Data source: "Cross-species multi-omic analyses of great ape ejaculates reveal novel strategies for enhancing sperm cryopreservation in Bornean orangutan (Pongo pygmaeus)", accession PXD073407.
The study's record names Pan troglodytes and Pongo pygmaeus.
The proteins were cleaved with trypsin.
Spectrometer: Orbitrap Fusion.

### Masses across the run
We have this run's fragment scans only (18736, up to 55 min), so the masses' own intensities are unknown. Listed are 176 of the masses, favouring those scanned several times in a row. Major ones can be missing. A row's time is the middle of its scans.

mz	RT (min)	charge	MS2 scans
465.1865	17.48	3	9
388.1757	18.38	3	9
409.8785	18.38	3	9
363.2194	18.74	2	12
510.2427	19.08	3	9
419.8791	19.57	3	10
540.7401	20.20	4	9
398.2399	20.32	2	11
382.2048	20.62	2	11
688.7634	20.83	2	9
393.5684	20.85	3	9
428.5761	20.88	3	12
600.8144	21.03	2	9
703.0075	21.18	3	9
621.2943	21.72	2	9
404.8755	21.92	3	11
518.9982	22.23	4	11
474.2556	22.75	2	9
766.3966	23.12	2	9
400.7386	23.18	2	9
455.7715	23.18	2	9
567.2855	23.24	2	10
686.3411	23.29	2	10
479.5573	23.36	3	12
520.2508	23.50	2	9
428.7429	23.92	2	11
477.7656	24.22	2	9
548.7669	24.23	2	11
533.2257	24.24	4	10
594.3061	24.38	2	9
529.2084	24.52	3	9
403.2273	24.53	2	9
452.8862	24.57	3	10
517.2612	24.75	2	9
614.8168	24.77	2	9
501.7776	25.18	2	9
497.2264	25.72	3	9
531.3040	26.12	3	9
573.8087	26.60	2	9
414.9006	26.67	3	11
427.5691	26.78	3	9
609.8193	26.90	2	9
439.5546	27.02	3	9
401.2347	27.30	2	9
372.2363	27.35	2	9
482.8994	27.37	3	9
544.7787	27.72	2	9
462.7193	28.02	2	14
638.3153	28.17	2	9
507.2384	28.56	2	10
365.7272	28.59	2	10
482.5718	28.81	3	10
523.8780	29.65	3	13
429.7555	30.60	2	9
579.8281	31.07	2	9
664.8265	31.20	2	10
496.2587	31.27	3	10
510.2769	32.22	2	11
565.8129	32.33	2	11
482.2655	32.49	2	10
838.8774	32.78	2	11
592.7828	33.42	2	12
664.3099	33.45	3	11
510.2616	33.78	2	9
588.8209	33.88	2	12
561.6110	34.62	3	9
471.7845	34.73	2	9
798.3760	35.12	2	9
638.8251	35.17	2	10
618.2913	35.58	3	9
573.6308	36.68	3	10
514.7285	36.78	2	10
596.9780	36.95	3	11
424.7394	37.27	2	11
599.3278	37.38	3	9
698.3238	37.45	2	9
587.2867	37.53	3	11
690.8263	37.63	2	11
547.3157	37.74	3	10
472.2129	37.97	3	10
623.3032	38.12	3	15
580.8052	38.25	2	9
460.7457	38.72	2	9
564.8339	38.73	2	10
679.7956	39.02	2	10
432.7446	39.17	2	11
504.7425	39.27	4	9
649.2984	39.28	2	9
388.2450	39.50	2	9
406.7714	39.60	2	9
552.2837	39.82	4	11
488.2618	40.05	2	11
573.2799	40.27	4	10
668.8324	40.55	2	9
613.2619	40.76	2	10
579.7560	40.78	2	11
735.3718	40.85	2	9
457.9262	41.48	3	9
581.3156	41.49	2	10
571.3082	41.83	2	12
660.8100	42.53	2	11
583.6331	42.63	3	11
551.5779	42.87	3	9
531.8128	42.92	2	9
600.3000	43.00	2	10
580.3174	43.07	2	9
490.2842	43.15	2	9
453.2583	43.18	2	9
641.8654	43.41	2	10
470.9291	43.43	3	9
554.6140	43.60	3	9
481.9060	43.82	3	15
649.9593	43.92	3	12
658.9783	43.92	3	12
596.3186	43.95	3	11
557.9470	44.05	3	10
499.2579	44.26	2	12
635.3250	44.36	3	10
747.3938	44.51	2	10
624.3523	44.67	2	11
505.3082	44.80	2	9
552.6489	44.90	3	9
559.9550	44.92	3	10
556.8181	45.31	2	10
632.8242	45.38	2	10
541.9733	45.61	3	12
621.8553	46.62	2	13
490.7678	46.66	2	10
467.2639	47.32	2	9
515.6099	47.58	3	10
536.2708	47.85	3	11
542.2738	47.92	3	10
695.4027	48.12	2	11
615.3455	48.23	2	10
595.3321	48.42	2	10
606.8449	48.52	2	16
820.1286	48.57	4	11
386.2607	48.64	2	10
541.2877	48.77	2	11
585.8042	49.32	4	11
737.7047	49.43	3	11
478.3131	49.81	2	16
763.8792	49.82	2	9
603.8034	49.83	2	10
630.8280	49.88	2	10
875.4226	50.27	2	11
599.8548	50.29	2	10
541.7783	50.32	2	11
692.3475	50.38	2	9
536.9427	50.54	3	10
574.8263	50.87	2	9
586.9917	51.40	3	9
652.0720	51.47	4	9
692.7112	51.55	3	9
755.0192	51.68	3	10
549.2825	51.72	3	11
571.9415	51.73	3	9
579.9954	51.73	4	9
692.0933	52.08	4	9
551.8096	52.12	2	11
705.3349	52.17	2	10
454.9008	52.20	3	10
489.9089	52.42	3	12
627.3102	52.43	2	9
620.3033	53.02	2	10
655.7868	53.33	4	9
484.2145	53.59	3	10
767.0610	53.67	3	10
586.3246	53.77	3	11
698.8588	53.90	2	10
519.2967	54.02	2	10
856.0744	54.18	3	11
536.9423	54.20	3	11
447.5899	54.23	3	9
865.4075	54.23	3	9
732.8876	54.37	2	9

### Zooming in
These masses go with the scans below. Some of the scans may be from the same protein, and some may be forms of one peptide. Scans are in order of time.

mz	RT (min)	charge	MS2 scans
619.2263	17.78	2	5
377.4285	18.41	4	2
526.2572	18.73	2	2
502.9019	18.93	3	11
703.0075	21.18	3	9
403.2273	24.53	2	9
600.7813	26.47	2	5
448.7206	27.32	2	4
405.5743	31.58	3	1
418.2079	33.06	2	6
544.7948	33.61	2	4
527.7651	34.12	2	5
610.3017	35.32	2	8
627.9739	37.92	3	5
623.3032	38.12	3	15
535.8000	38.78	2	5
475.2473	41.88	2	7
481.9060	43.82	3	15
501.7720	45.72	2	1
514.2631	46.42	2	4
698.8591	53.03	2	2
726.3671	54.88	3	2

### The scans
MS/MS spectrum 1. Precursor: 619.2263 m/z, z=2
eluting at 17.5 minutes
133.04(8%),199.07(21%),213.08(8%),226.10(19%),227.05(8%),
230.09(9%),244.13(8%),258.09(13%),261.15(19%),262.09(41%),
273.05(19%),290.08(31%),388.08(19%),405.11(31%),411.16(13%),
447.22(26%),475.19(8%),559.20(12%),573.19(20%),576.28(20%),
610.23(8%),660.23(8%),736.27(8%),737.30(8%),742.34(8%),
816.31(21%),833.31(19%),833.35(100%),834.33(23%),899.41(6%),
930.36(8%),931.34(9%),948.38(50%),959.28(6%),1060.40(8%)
Top candidate: C[Carbamidomethyl]EDPC[Carbamidomethyl]EGENK
Confidence: 90%
From: AKAP4 isoform 1 (CK820_G0047716, A0A2J8JH75, Pan troglodytes)
Peak assignments: 133.04 a1+; 244.13 y2-NH3+; 262.09 a2+; 290.08 b2+; 405.11 b3+; 447.22 y4+; 610.23 parent-H2O++; 816.31 y7-NH3+; 833.35 y7+; 930.36 y8-H2O+; 931.34 y8-NH3+; 948.38 y8+; 959.28 b8-H2O+; 1060.40 y9-NH3+

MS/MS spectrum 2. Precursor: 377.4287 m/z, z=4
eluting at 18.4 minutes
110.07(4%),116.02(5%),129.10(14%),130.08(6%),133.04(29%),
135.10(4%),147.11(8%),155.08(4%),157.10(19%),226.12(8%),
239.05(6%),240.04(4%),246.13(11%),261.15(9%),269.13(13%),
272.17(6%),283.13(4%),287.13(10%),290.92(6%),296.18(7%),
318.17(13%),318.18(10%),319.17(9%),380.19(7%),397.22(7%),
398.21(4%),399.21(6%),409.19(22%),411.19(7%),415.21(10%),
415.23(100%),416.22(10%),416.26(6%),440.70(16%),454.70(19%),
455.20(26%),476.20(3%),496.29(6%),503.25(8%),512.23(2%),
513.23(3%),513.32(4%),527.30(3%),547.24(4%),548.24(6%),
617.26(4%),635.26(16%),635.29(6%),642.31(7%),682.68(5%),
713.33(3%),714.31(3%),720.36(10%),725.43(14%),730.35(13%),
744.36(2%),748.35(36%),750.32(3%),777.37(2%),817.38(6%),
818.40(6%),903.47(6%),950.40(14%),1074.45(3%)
Top candidate: C[Carbamidomethyl]LHHSIC[Carbamidomethyl]PSPGNK
Confidence: 99%
From: AKAP4 isoform 1 (CK820_G0047716, A0A2J8JH75, Pan troglodytes)
Peak assignments: 110.07 imm H; 129.10 y1-H2O+; 133.04 a1+; 147.11 y1+; 155.08 internal-PG; 246.13 a2+; 318.17 y3+; 397.22 y4-H2O+; 411.19 b3+; 415.23 y4+; 454.70 b7++; 548.24 b4+; 617.26 b5-H2O+; 635.26 b5+; 720.36 a6+; 730.35 b6-H2O+; 748.35 b6+; 1074.45 b9-H2O+

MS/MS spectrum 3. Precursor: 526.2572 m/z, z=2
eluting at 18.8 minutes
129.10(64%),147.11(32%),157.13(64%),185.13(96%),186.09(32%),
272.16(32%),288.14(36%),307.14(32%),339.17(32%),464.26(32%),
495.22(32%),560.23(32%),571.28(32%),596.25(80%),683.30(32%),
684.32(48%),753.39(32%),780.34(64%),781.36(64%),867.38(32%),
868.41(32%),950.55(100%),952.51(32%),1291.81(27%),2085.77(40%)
Top candidate: ALSPSTSTC[Carbamidomethyl]K
Confidence: 99%
From: AKAP4 isoform 1 (CK820_G0047716, A0A2J8JH75, Pan troglodytes)
Peak assignments: 147.11 y1+; 157.13 a2+; 185.13 b2+; 272.16 b3+; 307.14 y2+; 495.22 y4+; 683.30 y6+; 780.34 y7+; 867.38 y8+

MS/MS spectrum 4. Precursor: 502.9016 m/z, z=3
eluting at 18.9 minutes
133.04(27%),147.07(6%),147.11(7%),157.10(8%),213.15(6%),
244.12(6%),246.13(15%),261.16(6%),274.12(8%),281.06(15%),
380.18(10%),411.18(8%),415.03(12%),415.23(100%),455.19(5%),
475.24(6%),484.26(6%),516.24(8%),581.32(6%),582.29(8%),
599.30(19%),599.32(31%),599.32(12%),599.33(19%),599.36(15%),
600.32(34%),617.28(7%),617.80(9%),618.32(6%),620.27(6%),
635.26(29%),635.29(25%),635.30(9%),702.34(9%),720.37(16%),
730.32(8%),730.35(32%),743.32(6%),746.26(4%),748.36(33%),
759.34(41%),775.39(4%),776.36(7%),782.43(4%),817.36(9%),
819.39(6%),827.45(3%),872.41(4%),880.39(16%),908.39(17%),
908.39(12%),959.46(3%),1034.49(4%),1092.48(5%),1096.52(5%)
Same neutral mass as scan 2, in a different charge state. Shared peaks include that scan's b3+, b6+, y1+ and y4+.
Top candidate: C[Carbamidomethyl]LHHSIC[Carbamidomethyl]PSPGNK
Confidence: 99%
From: AKAP4 isoform 1 (CK820_G0047716, A0A2J8JH75, Pan troglodytes)
Peak assignments: 133.04 a1+; 147.11 y1+; 261.16 y2+; 274.12 b2+; 380.18 y7++; 411.18 b3+; 415.23 y4+; 475.24 internal-LHHS; 484.26 y5-H2O+; 582.29 y6-NH3+; 599.32 y6+; 730.35 b6-H2O+; 748.36 b6+; 759.34 y7+; 880.39 a7+; 908.39 b7+; 959.46 y9+; 1092.48 b9+; 1096.52 y10+

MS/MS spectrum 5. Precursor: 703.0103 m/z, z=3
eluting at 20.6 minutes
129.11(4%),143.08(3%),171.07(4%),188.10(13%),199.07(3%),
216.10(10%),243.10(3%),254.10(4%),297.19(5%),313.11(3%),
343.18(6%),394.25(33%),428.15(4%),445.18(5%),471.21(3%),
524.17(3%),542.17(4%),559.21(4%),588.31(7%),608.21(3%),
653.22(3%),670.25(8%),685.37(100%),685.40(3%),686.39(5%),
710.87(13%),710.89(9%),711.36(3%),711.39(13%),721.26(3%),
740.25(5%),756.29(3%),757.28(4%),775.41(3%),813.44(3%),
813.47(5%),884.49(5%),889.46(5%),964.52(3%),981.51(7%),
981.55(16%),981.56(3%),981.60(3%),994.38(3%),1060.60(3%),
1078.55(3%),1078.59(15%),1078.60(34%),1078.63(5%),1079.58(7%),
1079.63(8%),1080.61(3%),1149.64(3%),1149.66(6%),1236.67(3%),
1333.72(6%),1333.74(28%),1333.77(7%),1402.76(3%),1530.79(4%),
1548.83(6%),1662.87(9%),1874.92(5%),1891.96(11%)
Top candidate: NTNN[Deamidated]NQSPSAPPAKPPSTQR
Confidence: 60%
Other candidates: NTN[Deamidated]NNQSPSAPPAKPPSTQR 35%
From: AKAP4 isoform 1 (CK820_G0047716, A0A2J8JH75, Pan troglodytes)
Peak assignments (first sequence): 188.10 a2+; 199.07 b2-NH3+; 216.10 b2+; 297.19 internal-PAK; 343.18 y6++; 394.25 internal-PPAK; 428.15 b4-NH3+; 559.21 b5+; 588.31 y5+; 670.25 b6-NH3+; 685.37 y6+; 710.87 y14++; 756.29 b7-H2O+; 757.28 b7-NH3+; 813.47 y7+; 884.49 y8+; 964.52 y9-NH3+; 981.55 y9+; 1060.60 y10-H2O+; 1078.60 y10+; 1149.64 y11+; 1236.67 y12+; 1333.72 y13+; 1402.76 y14-H2O+; 1530.79 y15-H2O+; 1548.83 y15+; 1662.87 y16+; 1874.92 y18-NH3+; 1891.96 y18+

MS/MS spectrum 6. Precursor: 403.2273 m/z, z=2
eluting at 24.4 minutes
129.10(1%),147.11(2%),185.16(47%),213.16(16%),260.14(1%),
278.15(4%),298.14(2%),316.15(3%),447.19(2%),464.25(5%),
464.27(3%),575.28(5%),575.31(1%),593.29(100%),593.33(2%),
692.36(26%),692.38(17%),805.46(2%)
Top candidate: LVESVMK
Confidence: 99%
From: AKAP4 isoform 1 (CK820_G0047716, A0A2J8JH75, Pan troglodytes)
Peak assignments: 129.10 y1-H2O+; 147.11 y1+; 185.16 a2+; 213.16 b2+; 278.15 y2+; 447.19 internal-ESVM; 464.25 y4+; 575.28 y5-H2O+; 593.29 y5+; 692.36 y6+

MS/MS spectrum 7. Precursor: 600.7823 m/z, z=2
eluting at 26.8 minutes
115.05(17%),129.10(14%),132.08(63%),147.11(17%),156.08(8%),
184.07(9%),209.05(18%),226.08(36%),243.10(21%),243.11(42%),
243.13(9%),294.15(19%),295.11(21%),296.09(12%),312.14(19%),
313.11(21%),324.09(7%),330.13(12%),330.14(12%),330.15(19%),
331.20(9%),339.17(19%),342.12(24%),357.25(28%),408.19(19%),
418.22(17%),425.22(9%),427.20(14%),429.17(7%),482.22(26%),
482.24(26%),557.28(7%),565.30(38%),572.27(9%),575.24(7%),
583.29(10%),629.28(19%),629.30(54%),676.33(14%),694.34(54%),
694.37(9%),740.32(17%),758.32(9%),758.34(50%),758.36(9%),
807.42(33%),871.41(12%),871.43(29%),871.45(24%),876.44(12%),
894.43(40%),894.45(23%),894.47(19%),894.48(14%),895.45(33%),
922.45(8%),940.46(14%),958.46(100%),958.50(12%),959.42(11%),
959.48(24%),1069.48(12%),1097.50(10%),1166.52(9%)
Top candidate: NQSLEFSTM[Oxidation]K
Confidence: 99%
From: AKAP4 isoform 1 (CK820_G0047716, A0A2J8JH75, Pan troglodytes)
Peak assignments: 129.10 y1-H2O+; 147.11 y1+; 226.08 b2-NH3+; 243.11 b2+; 294.15 y2+; 312.14 b3-H2O+; 313.11 b3-NH3+; 330.14 b3+; 331.20 y3-CH4SO+; 425.22 b4-H2O+; 427.20 y7-H2O++; 482.22 y4+; 565.30 y5-CH4SO+; 572.27 b5+; 629.30 y5+; 694.34 y6-CH4SO+; 740.32 y6-H2O+; 758.34 y6+; 871.43 y7+; 940.46 y8-H2O+; 958.46 y8+; 1069.48 y9-NH3+

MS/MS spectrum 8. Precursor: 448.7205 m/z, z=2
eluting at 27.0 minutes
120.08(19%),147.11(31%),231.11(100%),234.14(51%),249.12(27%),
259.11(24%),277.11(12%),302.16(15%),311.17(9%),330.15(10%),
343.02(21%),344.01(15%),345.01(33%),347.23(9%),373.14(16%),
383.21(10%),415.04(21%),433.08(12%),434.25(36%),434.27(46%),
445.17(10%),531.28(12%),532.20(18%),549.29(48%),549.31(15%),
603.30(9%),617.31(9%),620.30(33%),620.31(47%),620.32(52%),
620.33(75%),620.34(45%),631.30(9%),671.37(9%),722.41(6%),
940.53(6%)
Top candidate: EFADSISK
Confidence: 99%
From: AKAP4 isoform 1 (CK820_G0047716, A0A2J8JH75, Pan troglodytes)
Peak assignments: 120.08 imm F; 147.11 y1+; 234.14 y2+; 249.12 a2+; 259.11 b2-H2O+; 302.16 y6-NH3++; 330.15 b3-H2O+; 347.23 y3+; 434.27 y4+; 445.17 b4-H2O+; 531.28 y5-H2O+; 532.20 b5-H2O+; 549.29 y5+; 603.30 y6-NH3+; 620.33 y6+

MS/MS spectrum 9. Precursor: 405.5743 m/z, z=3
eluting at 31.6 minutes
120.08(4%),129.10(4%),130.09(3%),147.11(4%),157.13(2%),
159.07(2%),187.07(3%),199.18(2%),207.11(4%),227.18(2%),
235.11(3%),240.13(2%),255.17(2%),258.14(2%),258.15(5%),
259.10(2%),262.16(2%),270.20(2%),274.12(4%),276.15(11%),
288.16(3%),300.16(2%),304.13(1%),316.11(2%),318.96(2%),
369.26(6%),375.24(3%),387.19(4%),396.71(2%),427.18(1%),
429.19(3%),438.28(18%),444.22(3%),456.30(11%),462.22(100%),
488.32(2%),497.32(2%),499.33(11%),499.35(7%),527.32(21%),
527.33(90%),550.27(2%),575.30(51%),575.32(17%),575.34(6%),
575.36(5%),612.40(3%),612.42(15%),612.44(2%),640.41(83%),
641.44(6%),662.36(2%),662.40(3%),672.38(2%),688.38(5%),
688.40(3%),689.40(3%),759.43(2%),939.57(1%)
Top candidate: RLVSALIGEEK
Confidence: 99%
From: AKAP4 isoform 1 (CK820_G0047716, A0A2J8JH75, Pan troglodytes)
Peak assignments: 129.10 y1-H2O+; 130.09 y1-NH3+; 147.11 y1+; 199.18 internal-LI-CO; 227.18 internal-LI; 255.17 b5-H2O++; 259.10 internal-EE; 270.20 b2+; 276.15 y2+; 288.16 y5++; 300.16 internal-IGE; 316.11 internal-GEE; 369.26 b3+; 387.19 y3-H2O+; 438.28 b4-H2O+; 444.22 y4-H2O+; 456.30 b4+; 462.22 y4+; 527.33 b5+; 575.30 y5+; 612.42 a6+; 640.41 b6+; 688.38 y6+; 759.43 y7+; 939.57 b9+

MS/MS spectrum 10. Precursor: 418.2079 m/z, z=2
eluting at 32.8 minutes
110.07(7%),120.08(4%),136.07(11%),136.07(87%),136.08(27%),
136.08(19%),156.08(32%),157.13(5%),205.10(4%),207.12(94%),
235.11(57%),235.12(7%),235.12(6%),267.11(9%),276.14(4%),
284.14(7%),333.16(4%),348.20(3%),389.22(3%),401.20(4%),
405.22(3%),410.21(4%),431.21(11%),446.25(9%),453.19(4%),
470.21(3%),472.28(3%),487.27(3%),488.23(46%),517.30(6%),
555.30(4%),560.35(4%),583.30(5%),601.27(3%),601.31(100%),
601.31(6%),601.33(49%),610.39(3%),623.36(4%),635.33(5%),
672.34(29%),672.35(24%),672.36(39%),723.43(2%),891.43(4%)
Top candidate: YALGFQH
Confidence: 99%
From: AKAP4 isoform 1 (CK820_G0047716, A0A2J8JH75, Pan troglodytes)
Peak assignments: 110.07 imm H; 120.08 imm F; 136.07 imm Y; 156.08 y1+; 207.12 a2+; 235.11 b2+; 267.11 y2-NH3+; 276.14 internal-FQ; 284.14 y2+; 333.16 internal-GFQ; 348.20 b3+; 431.21 y3+; 470.21 y4-H2O+; 488.23 y4+; 601.31 y5+; 672.35 y6+

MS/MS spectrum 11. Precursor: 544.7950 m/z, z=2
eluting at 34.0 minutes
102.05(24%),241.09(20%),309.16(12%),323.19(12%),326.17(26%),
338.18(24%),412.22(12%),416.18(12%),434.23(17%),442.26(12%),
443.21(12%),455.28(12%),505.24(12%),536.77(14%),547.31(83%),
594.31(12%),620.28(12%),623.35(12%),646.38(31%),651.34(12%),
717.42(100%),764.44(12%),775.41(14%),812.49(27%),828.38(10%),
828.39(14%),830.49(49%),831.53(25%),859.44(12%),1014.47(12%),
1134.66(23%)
Top candidate: EEIAVLSAEK
Confidence: 99%
From: Mitochondria-eating protein (CK820_G0003170, A0A803KL28, Pan troglodytes)
Peak assignments: 102.05 a1+; 434.23 y4+; 443.21 b4+; 547.31 y5+; 646.38 y6+; 717.42 y7+; 812.49 y8-H2O+; 830.49 y8+

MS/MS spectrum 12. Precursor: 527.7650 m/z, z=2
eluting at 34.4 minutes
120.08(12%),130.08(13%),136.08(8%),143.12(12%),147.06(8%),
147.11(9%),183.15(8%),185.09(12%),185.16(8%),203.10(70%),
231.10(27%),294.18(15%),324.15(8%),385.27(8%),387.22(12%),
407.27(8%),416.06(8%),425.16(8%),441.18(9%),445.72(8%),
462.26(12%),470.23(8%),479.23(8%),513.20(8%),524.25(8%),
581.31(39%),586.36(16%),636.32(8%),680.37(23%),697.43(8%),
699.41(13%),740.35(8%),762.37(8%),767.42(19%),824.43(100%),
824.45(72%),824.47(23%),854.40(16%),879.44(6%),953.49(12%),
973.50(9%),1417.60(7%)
Top candidate: TEGSVC[Propionamide]LFK
Confidence: 90%
From: AKAP4 isoform 1 (CK820_G0047716, A0A2J8JH75, Pan troglodytes)
Peak assignments: 120.08 imm F; 203.10 a2+; 231.10 b2+; 294.18 y2+; 407.27 y3+; 581.31 y4+; 680.37 y5+; 767.42 y6+; 824.43 y7+; 953.49 y8+

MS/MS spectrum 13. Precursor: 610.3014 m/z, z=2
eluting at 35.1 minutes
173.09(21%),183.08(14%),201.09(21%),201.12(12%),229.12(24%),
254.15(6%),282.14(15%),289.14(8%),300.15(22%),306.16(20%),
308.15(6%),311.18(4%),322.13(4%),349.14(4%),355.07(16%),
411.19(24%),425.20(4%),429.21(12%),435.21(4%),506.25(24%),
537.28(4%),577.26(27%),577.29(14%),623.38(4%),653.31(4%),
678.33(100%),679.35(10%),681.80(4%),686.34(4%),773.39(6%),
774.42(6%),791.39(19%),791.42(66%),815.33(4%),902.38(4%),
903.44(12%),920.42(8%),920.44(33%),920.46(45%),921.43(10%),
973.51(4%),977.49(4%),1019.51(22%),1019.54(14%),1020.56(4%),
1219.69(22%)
Top candidate: EAVELTAAEMR
Confidence: 99%
From: AKAP4 isoform 1 (CK820_G0047716, A0A2J8JH75, Pan troglodytes)
Peak assignments: 173.09 a2+; 183.08 b2-H2O+; 201.09 b2+; 201.12 internal-VE-CO; 229.12 internal-VE; 289.14 y5++; 300.15 b3+; 306.16 y2+; 411.19 b4-H2O+; 435.21 y3+; 506.25 y4+; 678.33 y6+; 773.39 y7-H2O+; 791.42 y7+; 903.44 y8-NH3+; 920.44 y8+; 1019.51 y9+

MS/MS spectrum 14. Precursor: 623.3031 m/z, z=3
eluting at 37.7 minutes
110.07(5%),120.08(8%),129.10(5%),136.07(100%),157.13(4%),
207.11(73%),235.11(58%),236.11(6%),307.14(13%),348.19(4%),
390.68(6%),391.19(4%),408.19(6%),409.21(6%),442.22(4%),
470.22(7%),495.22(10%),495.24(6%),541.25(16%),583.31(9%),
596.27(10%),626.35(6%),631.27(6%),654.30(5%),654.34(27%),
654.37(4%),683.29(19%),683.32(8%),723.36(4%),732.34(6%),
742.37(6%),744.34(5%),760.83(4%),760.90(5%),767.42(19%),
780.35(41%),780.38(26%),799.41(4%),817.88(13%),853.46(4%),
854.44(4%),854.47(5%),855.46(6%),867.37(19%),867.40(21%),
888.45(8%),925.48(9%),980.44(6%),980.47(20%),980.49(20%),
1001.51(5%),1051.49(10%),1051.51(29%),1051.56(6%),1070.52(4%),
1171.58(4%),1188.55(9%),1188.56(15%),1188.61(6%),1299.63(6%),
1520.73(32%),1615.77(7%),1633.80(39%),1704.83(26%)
Compared with scan 3, the neutral mass is about 816.39 Da heavier. The peaks in common include that scan's y2+, y4+, y6+ and y7+. Shifted by that mass: scan 3's b2+ to 1001.51 (b9+ here).
Top candidate: YALGFQHALSPSTSTC[Carbamidomethyl]K
Confidence: 99%
From: AKAP4 isoform 1 (CK820_G0047716, A0A2J8JH75, Pan troglodytes)
Peak assignments: 110.07 imm H; 120.08 imm F; 129.10 y1-H2O+; 136.07 imm Y; 207.11 a2+; 235.11 b2+; 307.14 y2+; 348.19 b3+; 390.68 y7++; 408.19 y3+; 495.22 y4+; 596.27 y5+; 683.29 y6+; 732.34 y13++; 780.35 y7+; 867.40 y8+; 888.45 b8+; 980.47 y9+; 1001.51 b9+; 1051.51 y10+; 1070.52 b10-H2O+; 1188.56 y11+; 1520.73 y14+; 1615.77 y15-H2O+; 1633.80 y15+; 1704.83 y16+

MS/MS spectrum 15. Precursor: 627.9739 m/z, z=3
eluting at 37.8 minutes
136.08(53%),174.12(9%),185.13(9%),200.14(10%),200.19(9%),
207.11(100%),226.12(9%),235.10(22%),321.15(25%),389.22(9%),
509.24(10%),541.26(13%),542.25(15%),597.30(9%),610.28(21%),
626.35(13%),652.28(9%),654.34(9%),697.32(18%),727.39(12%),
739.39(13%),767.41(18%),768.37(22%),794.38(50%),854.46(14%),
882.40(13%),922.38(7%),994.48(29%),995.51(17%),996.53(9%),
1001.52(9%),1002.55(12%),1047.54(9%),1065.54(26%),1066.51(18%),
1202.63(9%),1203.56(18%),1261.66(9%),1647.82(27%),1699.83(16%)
Against scan 14, the neutral mass is about 14.01 Da heavier. Recurring here: scan 14's b2+ and b9+. Moved by the same mass: scan 14's y2+ to 321.15, y4+ to 509.24, y5+ to 610.28, y9+ to 994.48, y10+ to 1065.54.
Top candidate: YALGFQHALSPSTSTC[Propionamide]K
Confidence: 75%
From: AKAP4 isoform 1 (CK820_G0047716, A0A2J8JH75, Pan troglodytes), if the peptide is right
Peak assignments: 136.08 imm Y; 185.13 internal-AL; 207.11 a2+; 235.10 b2+; 321.15 y2+; 509.24 y4+; 610.28 y5+; 697.32 y6+; 794.38 y7+; 994.48 y9+; 1001.52 b9+; 1065.54 y10+; 1647.82 y15+

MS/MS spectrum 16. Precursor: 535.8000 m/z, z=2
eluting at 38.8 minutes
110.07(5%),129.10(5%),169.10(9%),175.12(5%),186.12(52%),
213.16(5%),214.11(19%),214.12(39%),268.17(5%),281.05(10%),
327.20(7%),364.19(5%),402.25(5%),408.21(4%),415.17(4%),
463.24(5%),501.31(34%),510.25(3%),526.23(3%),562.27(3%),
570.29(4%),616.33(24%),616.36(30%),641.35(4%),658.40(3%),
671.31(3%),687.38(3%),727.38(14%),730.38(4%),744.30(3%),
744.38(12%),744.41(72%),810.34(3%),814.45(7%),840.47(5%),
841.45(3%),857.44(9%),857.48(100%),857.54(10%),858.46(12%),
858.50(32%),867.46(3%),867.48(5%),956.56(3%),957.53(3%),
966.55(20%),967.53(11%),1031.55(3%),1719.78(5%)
Top candidate: NVLQDVNLR
Confidence: 99%
From: Dipeptidase 3 (DPEP3, G2HFK4, Pan troglodytes)
Peak assignments: 175.12 y1+; 186.12 a2+; 214.12 b2+; 327.20 b3+; 364.19 y6-NH3++; 402.25 y3+; 501.31 y4+; 570.29 b5+; 616.33 y5+; 727.38 y6-NH3+; 744.41 y6+; 840.47 y7-NH3+; 857.48 y7+; 956.56 y8+

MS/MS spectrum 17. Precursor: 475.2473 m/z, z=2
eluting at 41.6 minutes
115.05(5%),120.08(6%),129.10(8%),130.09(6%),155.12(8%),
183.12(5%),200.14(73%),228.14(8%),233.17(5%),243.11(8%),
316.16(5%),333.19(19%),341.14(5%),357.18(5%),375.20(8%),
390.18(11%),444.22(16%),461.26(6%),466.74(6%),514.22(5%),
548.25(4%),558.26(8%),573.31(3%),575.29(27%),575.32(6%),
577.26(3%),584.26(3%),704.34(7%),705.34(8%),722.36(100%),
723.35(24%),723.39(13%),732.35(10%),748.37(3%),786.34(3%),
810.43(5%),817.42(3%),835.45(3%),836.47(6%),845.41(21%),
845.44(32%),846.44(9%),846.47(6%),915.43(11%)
Top candidate: NLFNQWK
Confidence: 99%
From: AKAP4 isoform 1 (CK820_G0047716, A0A2J8JH75, Pan troglodytes)
Peak assignments: 120.08 imm F; 129.10 y1-H2O+; 130.09 y1-NH3+; 200.14 a2+; 228.14 b2+; 243.11 internal-NQ; 333.19 y2+; 375.20 b3+; 390.18 internal-FNQ; 444.22 y3-NH3+; 461.26 y3+; 466.74 parent-NH3++; 558.26 y4-NH3+; 575.29 y4+; 705.34 y5-NH3+; 722.36 y5+; 835.45 y6+

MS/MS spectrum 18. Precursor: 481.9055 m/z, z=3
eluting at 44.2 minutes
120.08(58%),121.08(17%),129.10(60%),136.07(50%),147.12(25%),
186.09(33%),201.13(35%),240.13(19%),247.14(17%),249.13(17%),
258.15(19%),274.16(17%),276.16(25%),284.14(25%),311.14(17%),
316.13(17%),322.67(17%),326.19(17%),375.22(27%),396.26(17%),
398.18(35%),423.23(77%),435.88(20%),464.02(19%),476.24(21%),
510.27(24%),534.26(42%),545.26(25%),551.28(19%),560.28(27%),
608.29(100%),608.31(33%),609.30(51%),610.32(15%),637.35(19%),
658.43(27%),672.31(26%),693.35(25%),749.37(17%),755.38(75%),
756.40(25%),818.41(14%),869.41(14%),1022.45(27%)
Top candidate: not identified

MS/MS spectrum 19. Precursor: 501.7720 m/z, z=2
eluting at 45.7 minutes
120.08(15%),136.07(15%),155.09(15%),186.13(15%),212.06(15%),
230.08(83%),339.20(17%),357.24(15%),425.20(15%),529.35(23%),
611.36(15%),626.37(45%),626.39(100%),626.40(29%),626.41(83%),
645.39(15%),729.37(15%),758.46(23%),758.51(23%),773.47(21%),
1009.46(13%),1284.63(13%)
Top candidate: DNFPGLALR
Confidence: 90%
From: Kelch-like protein 10 (KLHL10, A0A6D2W5Q6, Pan troglodytes)
Peak assignments: 212.06 b2-H2O+; 230.08 b2+; 529.35 y5+; 626.39 y6+; 773.47 y7+

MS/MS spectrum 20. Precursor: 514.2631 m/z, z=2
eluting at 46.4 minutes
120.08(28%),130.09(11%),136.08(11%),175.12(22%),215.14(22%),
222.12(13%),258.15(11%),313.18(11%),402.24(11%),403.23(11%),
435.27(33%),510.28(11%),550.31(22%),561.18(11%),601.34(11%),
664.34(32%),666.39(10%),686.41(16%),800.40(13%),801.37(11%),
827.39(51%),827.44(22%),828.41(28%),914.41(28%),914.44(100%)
Top candidate: ISYNDFLR
Confidence: 99%
From: EF-hand calcium-binding domain-containing protein 6 (EFCAB6, A0A2I3RFL3, Pan troglodytes)
Peak assignments: 175.12 y1+; 435.27 y3+; 550.31 y4+; 664.34 y5+; 827.39 y6+; 914.44 y7+

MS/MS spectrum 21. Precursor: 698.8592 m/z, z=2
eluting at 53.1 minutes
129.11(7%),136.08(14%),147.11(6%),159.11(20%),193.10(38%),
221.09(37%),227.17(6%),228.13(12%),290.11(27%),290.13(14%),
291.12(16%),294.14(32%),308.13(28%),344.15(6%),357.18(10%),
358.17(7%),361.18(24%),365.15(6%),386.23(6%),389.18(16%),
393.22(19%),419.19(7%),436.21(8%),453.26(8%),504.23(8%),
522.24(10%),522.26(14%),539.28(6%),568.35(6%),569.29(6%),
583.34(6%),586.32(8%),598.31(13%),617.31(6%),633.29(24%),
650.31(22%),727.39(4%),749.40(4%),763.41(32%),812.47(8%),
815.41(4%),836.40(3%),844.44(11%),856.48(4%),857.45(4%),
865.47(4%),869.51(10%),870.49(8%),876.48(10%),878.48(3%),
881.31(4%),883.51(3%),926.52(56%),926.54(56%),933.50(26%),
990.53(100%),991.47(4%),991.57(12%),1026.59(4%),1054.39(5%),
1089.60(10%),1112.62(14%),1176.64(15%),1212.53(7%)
Top candidate: GYSVGGLLQEVM[Oxidation]K
Confidence: 99%
From: AKAP4 isoform 1 (CK820_G0047716, A0A2J8JH75, Pan troglodytes)
Peak assignments: 136.08 imm Y; 147.11 y1+; 193.10 a2+; 221.09 b2+; 228.13 internal-GGL; 290.11 b3-H2O+; 294.14 y2+; 308.13 b3+; 357.18 internal-QEV; 389.18 b4-H2O+; 393.22 y3+; 522.26 y4+; 586.32 y5-CH4SO+; 633.29 y5-NH3+; 650.31 y5+; 763.41 y6+; 857.45 b9-H2O+; 869.51 y8-CH4SO+; 876.48 y7+; 933.50 y8+; 990.53 y9+; 1089.60 y10+; 1176.64 y11+

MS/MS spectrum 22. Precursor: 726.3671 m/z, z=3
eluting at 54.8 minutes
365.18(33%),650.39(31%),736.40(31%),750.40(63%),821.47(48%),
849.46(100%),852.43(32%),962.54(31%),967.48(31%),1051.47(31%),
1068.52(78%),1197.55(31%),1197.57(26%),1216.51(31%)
Top candidate: NLHNITGVLM[Oxidation]TDSDFVSAVK
Confidence: 90%
From: AKAP4 isoform 1 (CK820_G0047716, A0A2J8JH75, Pan troglodytes)
Peak assignments: 650.39 y6+; 750.40 b7+; 821.47 a8+; 849.46 b8+; 852.43 y8+; 962.54 b9+; 967.48 y9+; 1068.52 y10+; 1197.55 y11-H2O+

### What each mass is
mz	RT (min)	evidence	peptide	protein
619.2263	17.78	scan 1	C[Carbamidomethyl]EDPC[Carbamidomethyl]EGENK	AKAP4 isoform 1 (A0A2J8JH75)
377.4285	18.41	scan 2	C[Carbamidomethyl]LHHSIC[Carbamidomethyl]PSPGNK	AKAP4 isoform 1 (A0A2J8JH75)
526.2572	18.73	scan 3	ALSPSTSTC[Carbamidomethyl]K	AKAP4 isoform 1 (A0A2J8JH75)
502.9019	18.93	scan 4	C[Carbamidomethyl]LHHSIC[Carbamidomethyl]PSPGNK	AKAP4 isoform 1 (A0A2J8JH75)
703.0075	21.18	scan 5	NTNN[Deamidated]NQSPSAPPAKPPSTQR (site uncertain)	AKAP4 isoform 1 (A0A2J8JH75)
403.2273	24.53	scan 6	LVESVMK	AKAP4 isoform 1 (A0A2J8JH75)
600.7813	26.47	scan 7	NQSLEFSTM[Oxidation]K	AKAP4 isoform 1 (A0A2J8JH75)
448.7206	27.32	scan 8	EFADSISK	AKAP4 isoform 1 (A0A2J8JH75)
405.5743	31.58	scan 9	RLVSALIGEEK	AKAP4 isoform 1 (A0A2J8JH75)
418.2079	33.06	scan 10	YALGFQH	AKAP4 isoform 1 (A0A2J8JH75)
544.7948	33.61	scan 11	EEIAVLSAEK	Mitochondria-eating protein (A0A803KL28)
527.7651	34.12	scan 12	TEGSVC[Propionamide]LFK	AKAP4 isoform 1 (A0A2J8JH75)
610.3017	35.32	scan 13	EAVELTAAEMR	AKAP4 isoform 1 (A0A2J8JH75)
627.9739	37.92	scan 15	YALGFQHALSPSTSTC[Propionamide]K (uncertain)	AKAP4 isoform 1 (A0A2J8JH75), if the peptide is right
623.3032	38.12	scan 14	YALGFQHALSPSTSTC[Carbamidomethyl]K	AKAP4 isoform 1 (A0A2J8JH75)
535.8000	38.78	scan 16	NVLQDVNLR	DPEP3
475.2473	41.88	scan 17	NLFNQWK	AKAP4 isoform 1 (A0A2J8JH75)
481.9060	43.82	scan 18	not assigned	-
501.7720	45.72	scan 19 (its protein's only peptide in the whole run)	DNFPGLALR	KLHL10 (rests on one peptide)
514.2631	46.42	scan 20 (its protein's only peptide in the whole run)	ISYNDFLR	EFCAB6 (rests on one peptide)
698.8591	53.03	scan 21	GYSVGGLLQEVM[Oxidation]K	AKAP4 isoform 1 (A0A2J8JH75)
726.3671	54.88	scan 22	NLHNITGVLM[Oxidation]TDSDFVSAVK	AKAP4 isoform 1 (A0A2J8JH75)

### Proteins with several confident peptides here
- Scans 1, 2, 3, 4, 5, 6, 7, 8, 9, 10, 12, 13, 14, 17, 21 and 22: 15 peptides of AKAP4 isoform 1 (CK820_G0047716, A0A2J8JH75, Pan troglodytes). These scans cover residues 93-101, 121-137, 184-203, 246-258, 277-287, 324-331, 389-408, 410-416, 429-439, 462-471, 645-654, 700-706 and 815-827 of its 854 residues. Scan 15 may belong here too.